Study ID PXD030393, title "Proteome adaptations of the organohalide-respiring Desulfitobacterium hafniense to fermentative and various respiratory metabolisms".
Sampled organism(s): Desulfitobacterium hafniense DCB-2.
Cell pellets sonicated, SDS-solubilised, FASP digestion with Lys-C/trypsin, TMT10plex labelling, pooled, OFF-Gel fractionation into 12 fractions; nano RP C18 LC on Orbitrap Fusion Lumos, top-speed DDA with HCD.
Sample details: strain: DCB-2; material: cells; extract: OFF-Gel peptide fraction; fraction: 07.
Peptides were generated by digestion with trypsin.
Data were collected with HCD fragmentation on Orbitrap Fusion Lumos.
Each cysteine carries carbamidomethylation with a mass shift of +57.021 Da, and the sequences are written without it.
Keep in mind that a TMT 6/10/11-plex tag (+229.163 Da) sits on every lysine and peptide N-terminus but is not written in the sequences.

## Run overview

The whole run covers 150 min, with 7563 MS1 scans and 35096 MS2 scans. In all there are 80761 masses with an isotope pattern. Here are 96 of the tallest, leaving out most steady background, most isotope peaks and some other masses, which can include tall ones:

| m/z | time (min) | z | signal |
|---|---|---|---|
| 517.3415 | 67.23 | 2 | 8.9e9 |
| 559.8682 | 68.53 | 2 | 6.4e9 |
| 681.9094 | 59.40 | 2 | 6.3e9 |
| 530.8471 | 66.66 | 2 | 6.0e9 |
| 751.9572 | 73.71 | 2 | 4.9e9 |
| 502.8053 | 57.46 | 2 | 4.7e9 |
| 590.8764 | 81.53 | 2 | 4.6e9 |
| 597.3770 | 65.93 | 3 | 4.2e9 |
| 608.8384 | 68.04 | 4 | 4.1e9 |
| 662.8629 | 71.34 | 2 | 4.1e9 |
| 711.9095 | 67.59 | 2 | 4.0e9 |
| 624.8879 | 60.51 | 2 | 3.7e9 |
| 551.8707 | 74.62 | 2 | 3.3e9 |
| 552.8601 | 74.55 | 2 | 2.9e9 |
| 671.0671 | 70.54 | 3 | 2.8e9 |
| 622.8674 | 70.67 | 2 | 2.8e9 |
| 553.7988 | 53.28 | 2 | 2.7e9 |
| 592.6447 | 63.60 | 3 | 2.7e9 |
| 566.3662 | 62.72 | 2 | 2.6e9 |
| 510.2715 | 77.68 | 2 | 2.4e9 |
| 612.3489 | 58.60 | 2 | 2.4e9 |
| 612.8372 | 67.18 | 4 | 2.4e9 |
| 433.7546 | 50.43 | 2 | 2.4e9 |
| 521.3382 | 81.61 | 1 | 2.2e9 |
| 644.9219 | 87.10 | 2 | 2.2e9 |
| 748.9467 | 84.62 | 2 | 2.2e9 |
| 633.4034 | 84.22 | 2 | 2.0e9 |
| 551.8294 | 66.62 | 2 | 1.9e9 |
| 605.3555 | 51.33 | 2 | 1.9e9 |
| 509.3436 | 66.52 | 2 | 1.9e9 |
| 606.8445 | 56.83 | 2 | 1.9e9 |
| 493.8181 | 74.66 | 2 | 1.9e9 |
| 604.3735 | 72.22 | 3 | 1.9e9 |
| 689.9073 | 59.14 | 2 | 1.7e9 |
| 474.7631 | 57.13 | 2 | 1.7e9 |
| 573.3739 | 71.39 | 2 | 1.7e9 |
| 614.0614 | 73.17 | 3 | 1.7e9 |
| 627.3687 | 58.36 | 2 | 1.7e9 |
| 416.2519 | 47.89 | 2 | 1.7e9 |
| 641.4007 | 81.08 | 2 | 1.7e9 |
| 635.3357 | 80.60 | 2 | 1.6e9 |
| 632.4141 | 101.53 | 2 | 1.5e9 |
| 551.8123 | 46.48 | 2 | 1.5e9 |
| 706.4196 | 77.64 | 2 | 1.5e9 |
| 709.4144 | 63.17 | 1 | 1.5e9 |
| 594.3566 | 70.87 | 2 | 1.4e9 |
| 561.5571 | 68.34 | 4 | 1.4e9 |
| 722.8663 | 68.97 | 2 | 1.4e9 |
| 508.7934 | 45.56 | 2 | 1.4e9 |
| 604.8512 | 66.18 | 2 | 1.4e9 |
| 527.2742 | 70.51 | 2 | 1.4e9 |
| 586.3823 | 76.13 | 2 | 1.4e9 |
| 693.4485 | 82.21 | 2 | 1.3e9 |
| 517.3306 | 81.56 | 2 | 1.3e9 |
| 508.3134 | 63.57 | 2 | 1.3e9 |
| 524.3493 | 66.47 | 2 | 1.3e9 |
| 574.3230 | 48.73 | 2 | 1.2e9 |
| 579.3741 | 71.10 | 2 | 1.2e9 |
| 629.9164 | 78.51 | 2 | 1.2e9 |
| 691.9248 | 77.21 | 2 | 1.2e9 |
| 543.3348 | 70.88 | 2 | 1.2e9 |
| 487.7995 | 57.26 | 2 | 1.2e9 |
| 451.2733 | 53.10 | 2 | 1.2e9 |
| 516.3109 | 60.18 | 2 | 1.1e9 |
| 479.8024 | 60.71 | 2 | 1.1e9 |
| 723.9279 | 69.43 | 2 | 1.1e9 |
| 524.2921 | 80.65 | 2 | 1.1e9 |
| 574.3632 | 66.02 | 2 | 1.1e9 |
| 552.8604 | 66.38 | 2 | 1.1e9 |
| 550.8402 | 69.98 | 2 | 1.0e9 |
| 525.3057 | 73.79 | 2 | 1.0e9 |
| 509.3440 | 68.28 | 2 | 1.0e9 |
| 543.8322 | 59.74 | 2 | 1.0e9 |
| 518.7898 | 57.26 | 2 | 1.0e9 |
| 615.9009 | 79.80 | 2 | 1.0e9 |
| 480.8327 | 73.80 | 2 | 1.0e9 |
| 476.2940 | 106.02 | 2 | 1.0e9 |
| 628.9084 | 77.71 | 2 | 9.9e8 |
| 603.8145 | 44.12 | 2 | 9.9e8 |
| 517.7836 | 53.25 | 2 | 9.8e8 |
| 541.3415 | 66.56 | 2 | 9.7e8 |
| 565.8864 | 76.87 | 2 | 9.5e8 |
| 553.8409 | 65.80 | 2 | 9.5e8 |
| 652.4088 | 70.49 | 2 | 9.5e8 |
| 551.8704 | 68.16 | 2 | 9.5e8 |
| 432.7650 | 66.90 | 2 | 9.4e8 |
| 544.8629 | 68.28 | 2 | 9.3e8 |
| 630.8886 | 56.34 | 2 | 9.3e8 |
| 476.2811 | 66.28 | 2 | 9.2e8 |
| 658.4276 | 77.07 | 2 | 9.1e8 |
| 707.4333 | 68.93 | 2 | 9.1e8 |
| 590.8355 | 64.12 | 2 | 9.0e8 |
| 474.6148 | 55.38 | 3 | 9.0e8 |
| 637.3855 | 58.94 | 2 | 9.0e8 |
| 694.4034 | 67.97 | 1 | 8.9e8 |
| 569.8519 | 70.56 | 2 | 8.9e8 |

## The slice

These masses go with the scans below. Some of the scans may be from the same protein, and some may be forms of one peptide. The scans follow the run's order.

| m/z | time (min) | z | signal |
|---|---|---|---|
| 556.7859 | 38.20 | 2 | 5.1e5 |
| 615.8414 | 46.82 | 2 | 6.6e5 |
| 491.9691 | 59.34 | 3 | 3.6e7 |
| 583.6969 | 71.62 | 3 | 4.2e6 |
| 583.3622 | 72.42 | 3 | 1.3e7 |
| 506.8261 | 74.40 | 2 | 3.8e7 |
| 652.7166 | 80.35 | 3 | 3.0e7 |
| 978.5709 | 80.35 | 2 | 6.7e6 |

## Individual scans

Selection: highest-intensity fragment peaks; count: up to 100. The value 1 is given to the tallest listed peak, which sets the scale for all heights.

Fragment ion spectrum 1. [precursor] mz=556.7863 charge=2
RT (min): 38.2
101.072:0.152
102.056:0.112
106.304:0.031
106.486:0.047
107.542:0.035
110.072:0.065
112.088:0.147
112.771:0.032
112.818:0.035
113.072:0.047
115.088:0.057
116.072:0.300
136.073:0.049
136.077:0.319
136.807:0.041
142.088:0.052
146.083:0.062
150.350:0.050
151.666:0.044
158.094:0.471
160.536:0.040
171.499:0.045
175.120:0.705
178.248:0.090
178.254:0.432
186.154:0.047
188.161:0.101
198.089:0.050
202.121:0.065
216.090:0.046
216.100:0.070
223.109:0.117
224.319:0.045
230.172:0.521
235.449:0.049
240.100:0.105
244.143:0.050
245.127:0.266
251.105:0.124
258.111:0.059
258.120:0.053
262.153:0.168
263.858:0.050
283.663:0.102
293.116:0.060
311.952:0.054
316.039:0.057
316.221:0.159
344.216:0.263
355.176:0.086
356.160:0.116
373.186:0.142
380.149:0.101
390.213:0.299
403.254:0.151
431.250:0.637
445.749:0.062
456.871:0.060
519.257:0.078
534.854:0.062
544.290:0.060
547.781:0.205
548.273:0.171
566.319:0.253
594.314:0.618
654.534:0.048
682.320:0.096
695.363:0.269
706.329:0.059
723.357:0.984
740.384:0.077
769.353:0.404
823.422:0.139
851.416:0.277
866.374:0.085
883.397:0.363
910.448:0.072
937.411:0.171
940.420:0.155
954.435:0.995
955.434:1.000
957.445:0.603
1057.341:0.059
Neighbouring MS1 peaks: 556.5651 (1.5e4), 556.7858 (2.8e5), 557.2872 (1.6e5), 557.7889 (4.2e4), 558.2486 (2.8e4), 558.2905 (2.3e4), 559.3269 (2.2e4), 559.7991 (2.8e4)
Peptide candidates:
  NSYEQSR (prob. 0.99)
Peak annotations: 101.07 imm(Q), 102.06 imm(E), 112.09 imm(R-NH3), 136.08 imm(Y), 158.09 y1-NH3, 175.12 y1, 198.09 internal-QS-H2O, 216.10 internal-QS, 223.11 internal-SY-CO, 230.17 whole tag, 240.10 internal-EQ-H2O, 244.14 y2-H2O, 245.13 y2-NH3, 251.11 internal-SY, 258.11 internal-EQ, 262.15 y2, 293.12 internal-YE, 316.22 a1, 344.22 b1, 373.19 y3-NH3, 380.15 internal-SYE, 390.21 y3, 403.25 a2, 431.25 b2, 519.26 y4, 547.78 parent-H2O^2, 548.27 parent-NH3^2, 566.32 a3, 594.31 b3, 682.32 y5, 695.36 a4, 706.33 b4-NH3, 723.36 b4, 769.35 y6, 823.42 a5, 851.42 b5

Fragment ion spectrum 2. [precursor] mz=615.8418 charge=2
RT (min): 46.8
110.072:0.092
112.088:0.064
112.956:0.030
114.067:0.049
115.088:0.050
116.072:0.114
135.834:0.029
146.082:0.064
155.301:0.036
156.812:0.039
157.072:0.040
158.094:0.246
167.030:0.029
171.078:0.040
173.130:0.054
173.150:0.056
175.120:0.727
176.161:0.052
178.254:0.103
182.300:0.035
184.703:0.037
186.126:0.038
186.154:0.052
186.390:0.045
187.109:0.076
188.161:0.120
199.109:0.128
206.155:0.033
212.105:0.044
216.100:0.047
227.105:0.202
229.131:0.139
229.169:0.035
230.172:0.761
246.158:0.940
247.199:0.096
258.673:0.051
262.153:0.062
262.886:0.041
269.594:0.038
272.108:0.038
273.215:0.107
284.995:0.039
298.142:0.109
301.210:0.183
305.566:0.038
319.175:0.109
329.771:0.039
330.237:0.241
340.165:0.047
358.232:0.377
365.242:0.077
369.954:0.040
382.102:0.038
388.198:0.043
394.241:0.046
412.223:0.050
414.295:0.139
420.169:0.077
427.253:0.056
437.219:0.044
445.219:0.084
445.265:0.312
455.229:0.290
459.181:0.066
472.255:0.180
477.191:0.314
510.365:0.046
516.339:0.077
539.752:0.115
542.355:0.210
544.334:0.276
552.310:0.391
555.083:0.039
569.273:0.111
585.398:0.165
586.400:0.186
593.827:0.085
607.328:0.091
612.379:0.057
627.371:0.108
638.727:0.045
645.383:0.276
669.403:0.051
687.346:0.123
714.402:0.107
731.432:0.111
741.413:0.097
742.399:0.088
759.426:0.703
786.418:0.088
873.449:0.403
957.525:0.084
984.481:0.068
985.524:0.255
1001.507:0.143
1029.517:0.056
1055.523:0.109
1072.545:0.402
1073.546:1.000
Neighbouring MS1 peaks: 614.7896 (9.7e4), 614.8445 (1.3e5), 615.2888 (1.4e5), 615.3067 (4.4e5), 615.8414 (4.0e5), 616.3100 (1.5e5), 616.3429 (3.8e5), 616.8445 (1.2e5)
Peptide candidates:
  QSVTNPEAR (prob. 0.99)
Peak annotations: 112.09 imm(R-NH3), 158.09 y1-NH3, 175.12 y1, 187.11 internal-SV, 199.11 internal-PE-CO, 212.11 internal-NP, 216.10 internal-TN, 227.11 internal-PE, 229.13 y2-NH3, 230.17 whole tag, 246.16 y2, 298.14 internal-PEA, 330.24 a1, 358.23 b1, 412.22 internal-VTNP, 427.25 b2-H2O, 445.27 b2, 455.23 y4-NH3, 472.26 y4, 516.34 a3, 544.33 b3, 569.27 y5-NH3, 607.33 parent-NH3^2, 627.37 b4-H2O, 645.38 b4, 687.35 y6, 731.43 a5, 741.41 b5-H2O, 742.40 b5-NH3, 759.43 b5, 786.42 y7, 873.45 y8, 957.53 a7, 985.52 b7

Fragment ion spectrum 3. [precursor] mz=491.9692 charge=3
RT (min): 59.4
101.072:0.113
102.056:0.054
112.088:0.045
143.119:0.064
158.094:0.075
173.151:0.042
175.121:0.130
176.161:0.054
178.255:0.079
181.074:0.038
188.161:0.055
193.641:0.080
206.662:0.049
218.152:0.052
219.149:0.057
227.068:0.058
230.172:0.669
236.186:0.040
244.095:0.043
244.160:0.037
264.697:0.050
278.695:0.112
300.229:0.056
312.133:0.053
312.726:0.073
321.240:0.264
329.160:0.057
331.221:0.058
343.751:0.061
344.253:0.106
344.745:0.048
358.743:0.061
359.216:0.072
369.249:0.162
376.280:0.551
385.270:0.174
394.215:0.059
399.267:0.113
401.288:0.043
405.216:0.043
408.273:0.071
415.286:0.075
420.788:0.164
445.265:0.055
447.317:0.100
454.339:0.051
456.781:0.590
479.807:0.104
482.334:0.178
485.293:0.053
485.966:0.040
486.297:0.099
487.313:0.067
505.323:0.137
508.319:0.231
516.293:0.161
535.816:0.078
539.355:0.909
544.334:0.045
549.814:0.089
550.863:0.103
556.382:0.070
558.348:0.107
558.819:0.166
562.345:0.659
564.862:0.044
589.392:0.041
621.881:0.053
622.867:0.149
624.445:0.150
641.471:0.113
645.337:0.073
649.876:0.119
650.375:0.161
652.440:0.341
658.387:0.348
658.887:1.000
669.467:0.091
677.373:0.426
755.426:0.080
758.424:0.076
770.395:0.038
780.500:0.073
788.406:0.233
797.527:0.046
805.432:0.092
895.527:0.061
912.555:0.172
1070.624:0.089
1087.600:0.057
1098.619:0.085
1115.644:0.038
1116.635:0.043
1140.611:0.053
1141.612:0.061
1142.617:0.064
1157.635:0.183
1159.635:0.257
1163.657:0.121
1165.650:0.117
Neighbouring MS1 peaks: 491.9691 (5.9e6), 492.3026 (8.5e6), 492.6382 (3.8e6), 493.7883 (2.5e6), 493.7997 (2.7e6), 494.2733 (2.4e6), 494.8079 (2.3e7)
Peptide candidates:
  RLGIQDGEK (prob. 0.99)
Peak annotations: 101.07 imm(Q), 102.06 imm(E), 112.09 imm(R-NH3), 193.64 b1^2, 230.17 whole tag, 244.10 internal-QD, 244.16 y2-H2O^2, 278.70 b3^2, 376.28 y1, 394.22 y5-H2O^2, 399.27 b5^2, 456.78 b6^2, 482.33 b2-NH3, 485.29 b7^2, 485.97 parent-H2O^3, 486.30 parent-NH3^3, 487.31 y2-H2O, 505.32 y2, 535.82 y8-H2O^2, 539.36 b3-NH3, 544.33 y3-H2O, 549.81 b8^2, 556.38 b3, 562.35 y3, 641.47 a4, 652.44 b4-NH3, 669.47 b4, 677.37 y4, 780.50 b5-NH3, 788.41 y5-NH3, 797.53 b5, 805.43 y5, 895.53 b6-NH3, 912.56 b6, 1070.62 y8-H2O, 1098.62 b8

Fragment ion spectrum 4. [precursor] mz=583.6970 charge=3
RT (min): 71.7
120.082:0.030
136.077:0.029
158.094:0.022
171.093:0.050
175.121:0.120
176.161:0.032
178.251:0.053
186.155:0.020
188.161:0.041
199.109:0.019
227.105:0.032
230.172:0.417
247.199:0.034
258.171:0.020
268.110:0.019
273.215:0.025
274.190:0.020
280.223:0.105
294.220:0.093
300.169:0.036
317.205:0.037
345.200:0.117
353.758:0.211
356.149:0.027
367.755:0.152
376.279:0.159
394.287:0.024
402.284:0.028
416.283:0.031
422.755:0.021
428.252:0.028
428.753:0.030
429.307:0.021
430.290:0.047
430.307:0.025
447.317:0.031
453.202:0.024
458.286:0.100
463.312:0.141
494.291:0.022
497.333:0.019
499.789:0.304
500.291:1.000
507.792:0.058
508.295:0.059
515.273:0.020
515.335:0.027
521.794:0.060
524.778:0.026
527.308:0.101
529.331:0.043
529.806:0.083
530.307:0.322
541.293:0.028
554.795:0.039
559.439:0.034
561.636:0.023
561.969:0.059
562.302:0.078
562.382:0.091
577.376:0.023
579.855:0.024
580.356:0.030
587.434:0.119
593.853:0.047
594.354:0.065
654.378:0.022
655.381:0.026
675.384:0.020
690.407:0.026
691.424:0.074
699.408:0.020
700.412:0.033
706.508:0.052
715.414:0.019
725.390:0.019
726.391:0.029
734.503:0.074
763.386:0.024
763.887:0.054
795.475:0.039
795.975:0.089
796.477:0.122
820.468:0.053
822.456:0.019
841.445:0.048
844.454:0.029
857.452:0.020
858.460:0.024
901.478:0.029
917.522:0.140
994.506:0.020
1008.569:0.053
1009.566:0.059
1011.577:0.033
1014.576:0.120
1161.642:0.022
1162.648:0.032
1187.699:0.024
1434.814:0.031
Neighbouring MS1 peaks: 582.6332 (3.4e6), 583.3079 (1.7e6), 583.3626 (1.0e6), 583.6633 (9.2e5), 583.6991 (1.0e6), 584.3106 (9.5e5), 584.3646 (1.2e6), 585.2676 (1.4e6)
Peptide candidates:
  KFPPEEVSK via the M+1 peak (prob. 0.99)
Peak annotations: 120.08 imm(F), 230.17 whole tag, 294.22 b1^2, 356.15 internal-PEE, 367.76 b2^2, 376.28 y1, 416.28 b3^2, 453.20 internal-PPEE, 463.31 y2, 507.79 y7^2, 508.30 y7^2 M+1, 529.33 b5^2, 559.44 a1, 562.38 y3, 587.43 b1, 593.85 b6^2, 594.35 b6^2 M+1, 691.42 y4, 706.51 a2, 734.50 b2, 820.47 y5, 917.52 y6, 1014.58 y7, 1161.64 y8, 1162.65 y8 M+1

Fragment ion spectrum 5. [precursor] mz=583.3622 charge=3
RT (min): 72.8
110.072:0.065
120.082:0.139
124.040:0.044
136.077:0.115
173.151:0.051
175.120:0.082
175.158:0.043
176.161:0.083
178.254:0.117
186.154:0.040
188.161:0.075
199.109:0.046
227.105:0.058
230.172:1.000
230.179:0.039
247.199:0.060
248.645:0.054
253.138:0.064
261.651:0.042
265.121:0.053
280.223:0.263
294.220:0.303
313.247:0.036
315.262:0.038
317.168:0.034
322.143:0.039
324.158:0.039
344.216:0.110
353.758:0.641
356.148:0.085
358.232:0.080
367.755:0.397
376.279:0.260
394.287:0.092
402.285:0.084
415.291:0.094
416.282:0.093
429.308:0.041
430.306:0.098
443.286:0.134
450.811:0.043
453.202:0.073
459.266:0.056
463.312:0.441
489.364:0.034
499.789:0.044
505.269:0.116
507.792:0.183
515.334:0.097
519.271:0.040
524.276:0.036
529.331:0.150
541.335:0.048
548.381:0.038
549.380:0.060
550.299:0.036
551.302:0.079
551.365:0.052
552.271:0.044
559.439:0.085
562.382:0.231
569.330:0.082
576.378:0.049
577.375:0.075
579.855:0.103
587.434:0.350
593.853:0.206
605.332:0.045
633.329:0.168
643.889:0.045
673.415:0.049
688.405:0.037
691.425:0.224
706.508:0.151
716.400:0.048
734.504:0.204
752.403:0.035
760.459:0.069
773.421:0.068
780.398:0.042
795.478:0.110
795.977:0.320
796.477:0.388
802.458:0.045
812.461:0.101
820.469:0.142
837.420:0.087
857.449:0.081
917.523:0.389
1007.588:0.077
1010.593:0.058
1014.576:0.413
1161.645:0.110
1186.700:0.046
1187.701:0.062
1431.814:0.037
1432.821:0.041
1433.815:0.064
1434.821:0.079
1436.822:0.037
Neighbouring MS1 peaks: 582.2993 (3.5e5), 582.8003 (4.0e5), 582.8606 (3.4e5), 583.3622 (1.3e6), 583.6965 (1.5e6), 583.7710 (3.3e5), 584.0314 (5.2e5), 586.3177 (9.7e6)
Peptide candidates:
  KFPPEEVSK (prob. 0.99)
Peak annotations: 120.08 imm(F), 230.17 whole tag, 294.22 b1^2, 324.16 internal-PPE, 356.15 internal-PEE, 367.76 b2^2, 376.28 y1, 416.28 b3^2, 453.20 internal-PPEE, 459.27 y6^2, 463.31 y2, 507.79 y7^2, 529.33 b5^2, 552.27 internal-PPEEV, 559.44 a1, 562.38 y3, 587.43 b1, 593.85 b6^2, 673.42 y4-H2O, 691.43 y4, 706.51 a2, 734.50 b2, 802.46 y5-H2O, 820.47 y5, 917.52 y6, 1014.58 y7, 1161.65 y8, 1186.70 b6, 1187.70 b6 M+1

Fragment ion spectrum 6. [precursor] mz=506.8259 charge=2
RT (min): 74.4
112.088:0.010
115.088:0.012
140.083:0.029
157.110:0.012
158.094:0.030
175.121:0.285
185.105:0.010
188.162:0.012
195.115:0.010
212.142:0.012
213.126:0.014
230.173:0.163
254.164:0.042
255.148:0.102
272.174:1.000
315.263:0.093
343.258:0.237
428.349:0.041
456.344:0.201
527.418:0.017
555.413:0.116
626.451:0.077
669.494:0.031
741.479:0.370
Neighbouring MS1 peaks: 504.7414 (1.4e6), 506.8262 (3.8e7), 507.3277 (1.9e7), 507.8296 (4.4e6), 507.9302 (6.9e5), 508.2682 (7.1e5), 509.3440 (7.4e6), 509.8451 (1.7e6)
Peptide candidates:
  LIVADPR (prob. 0.98)
Peak annotations: 112.09 imm(R-NH3), 157.11 y1-H2O, 158.09 y1-NH3, 175.12 y1, 230.17 whole tag, 254.16 y2-H2O, 255.15 y2-NH3, 272.17 y2, 315.26 a1, 343.26 b1, 428.35 a2, 456.34 b2, 527.42 a3, 555.41 b3, 626.45 b4, 741.48 b5

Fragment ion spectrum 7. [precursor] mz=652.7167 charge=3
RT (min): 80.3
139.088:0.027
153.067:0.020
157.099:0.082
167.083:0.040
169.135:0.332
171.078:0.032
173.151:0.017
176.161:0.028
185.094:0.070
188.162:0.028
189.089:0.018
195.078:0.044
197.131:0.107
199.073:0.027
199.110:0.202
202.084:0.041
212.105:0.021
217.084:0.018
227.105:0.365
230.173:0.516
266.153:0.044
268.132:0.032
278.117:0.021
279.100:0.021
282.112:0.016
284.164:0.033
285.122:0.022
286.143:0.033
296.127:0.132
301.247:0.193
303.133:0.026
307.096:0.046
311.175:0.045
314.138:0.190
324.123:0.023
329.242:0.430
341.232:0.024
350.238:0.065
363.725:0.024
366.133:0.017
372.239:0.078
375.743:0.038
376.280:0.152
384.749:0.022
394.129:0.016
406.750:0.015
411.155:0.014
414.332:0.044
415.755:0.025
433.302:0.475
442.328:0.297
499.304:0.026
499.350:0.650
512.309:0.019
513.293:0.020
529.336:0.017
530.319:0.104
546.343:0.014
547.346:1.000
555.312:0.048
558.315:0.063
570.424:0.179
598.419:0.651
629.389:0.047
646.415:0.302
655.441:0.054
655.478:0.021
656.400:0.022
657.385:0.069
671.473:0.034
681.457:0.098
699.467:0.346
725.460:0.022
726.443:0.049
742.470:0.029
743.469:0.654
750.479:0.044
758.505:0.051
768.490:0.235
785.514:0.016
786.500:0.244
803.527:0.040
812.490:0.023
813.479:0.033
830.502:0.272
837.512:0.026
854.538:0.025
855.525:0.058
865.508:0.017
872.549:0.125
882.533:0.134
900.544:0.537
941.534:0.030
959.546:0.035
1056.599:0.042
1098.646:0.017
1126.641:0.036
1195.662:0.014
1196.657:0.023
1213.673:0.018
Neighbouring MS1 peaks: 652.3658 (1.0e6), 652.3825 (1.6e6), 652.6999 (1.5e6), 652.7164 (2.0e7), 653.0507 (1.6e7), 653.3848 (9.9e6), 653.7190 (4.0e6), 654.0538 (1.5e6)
Peptide candidates:
  VIGVTSNPESPVNGK (prob. 0.99)
Peak annotations: 157.10 internal-GV, 167.08 internal-SP-H2O, 169.14 internal-PV-CO, 171.08 internal-TS-H2O, 185.09 internal-SP, 189.09 internal-TS, 197.13 internal-PV, 199.07 internal-ES-H2O, 199.11 internal-PE-CO, 202.08 internal-SN, 212.11 internal-NP, 217.08 internal-ES, 227.11 internal-PE, 230.17 whole tag, 266.15 internal-SPV-H2O, 284.16 internal-SPV, 285.12 internal-TSN-H2O, 296.13 internal-PES-H2O, 301.25 a1, 303.13 internal-TSN, 311.18 internal-PVN, 314.14 internal-PES, 329.24 b1, 363.73 y5-NH3^2, 372.24 y5^2, 376.28 y1, 406.75 y6-H2O^2, 414.33 a2, 415.76 y6^2, 433.30 y2, 442.33 b2, 499.35 b3, 529.34 y3-H2O, 530.32 y3-NH3, 547.35 y3, 570.42 a4, 598.42 b4, 629.39 y4-NH3, 646.42 y4, 671.47 a5, 681.46 b5-H2O, 699.47 b5, 726.44 y5-NH3, 743.47 y5, 758.51 a6, 768.49 b6-H2O, 786.50 b6, 812.49 y6-H2O, 813.48 y6-NH3, 830.50 y6, 872.55 a7, 882.53 b7-H2O, 900.54 b7, 941.53 y7-H2O, 959.55 y7, 1056.60 y8, 1098.65 a9, 1126.64 b9, 1195.66 b10-H2O, 1196.66 b10-NH3, 1213.67 b10

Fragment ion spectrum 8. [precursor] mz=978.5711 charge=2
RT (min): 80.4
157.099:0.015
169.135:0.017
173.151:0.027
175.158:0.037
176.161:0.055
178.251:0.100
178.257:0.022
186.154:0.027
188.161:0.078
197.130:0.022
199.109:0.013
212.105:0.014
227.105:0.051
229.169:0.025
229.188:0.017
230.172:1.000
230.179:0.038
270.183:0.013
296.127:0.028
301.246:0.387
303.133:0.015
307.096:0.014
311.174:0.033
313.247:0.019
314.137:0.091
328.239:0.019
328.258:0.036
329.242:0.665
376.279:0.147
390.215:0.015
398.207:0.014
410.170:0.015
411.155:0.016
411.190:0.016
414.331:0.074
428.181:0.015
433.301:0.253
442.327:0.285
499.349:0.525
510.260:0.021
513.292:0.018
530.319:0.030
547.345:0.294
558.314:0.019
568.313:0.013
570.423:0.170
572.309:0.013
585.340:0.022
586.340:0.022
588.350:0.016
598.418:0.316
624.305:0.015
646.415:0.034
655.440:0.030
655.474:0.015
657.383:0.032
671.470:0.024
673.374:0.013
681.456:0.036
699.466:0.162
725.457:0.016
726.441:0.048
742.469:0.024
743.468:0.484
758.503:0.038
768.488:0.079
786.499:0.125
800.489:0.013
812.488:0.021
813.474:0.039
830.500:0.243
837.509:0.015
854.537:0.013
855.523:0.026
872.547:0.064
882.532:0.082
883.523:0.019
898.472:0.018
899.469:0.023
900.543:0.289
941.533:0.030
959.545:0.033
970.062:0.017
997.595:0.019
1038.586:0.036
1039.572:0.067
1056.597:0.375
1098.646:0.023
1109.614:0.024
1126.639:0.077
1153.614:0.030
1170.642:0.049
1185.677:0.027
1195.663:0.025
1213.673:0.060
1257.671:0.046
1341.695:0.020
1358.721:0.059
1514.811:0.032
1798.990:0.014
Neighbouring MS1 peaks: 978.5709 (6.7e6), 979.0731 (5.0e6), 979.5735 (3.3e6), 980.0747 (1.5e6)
The same neutral mass as scan 7, at another charge and at about the same time. The peaks in common include that scan's y1, y2, y3, y4, y5, y6, y7 and y8.
Peptide candidates:
  VIGVTSNPESPVNGK (prob. 0.99)
Peak annotations: 157.10 internal-GV, 169.14 internal-PV-CO, 197.13 internal-PV, 199.11 internal-PE-CO, 212.11 internal-NP, 227.11 internal-PE, 230.17 whole tag, 270.18 internal-IGV, 296.13 internal-PES-H2O, 301.25 a1, 303.13 internal-TSN, 311.17 internal-PVN, 314.14 internal-PES, 329.24 b1, 376.28 y1, 398.21 internal-SPVN, 411.19 internal-PESP, 414.33 a2, 428.18 internal-SNPE, 433.30 y2, 442.33 b2, 499.35 b3, 510.26 internal-PESPV, 530.32 y3-NH3, 547.35 y3, 570.42 a4, 598.42 b4, 624.31 internal-PESPVN, 646.42 y4, 671.47 a5, 681.46 b5-H2O, 699.47 b5, 726.44 y5-NH3, 743.47 y5, 758.50 a6, 768.49 b6-H2O, 786.50 b6, 812.49 y6-H2O, 813.47 y6-NH3, 830.50 y6, 872.55 a7, 882.53 b7-H2O, 883.52 b7-NH3, 900.54 b7, 941.53 y7-H2O, 959.55 y7, 970.06 parent-NH3^2, 997.60 b8, 1038.59 y8-H2O, 1039.57 y8-NH3, 1056.60 y8, 1098.65 a9, 1109.61 b9-NH3, 1126.64 b9, 1153.61 y9-NH3, 1170.64 y9, 1185.68 a10, 1195.66 b10-H2O, 1213.67 b10, 1257.67 y10, 1341.70 y11-NH3, 1358.72 y11, 1514.81 y13

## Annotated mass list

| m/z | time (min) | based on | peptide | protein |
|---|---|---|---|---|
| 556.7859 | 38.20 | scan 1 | NSYEQSR | FHA domain containing protein (B8FS77) |
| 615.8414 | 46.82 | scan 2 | QSVTNPEAR | Formate dehydrogenase, alpha subunit (B8FNS9) |
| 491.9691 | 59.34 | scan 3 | RLGIQDGEK | Formate dehydrogenase, alpha subunit (B8FNS9) |
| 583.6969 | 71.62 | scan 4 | KFPPEEVSK via the M+1 peak | Formate dehydrogenase, alpha subunit (B8FNS9) |
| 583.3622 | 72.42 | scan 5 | KFPPEEVSK | Formate dehydrogenase, alpha subunit (B8FNS9) |
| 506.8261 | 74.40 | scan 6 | LIVADPR | Formate dehydrogenase, alpha subunit (B8FNS9) |
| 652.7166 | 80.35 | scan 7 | VIGVTSNPESPVNGK | Formate dehydrogenase, alpha subunit (B8FNS9) |
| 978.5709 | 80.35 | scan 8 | VIGVTSNPESPVNGK | Formate dehydrogenase, alpha subunit (B8FNS9) |

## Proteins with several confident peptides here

- Scans 2, 3, 4, 5, 6, 7 and 8: 5 peptides of Formate dehydrogenase, alpha subunit (Dhaf_1398, B8FNS9). These scans cover residues 245-259, 411-417, 474-482, 568-576 and 821-829 of its 893 residues.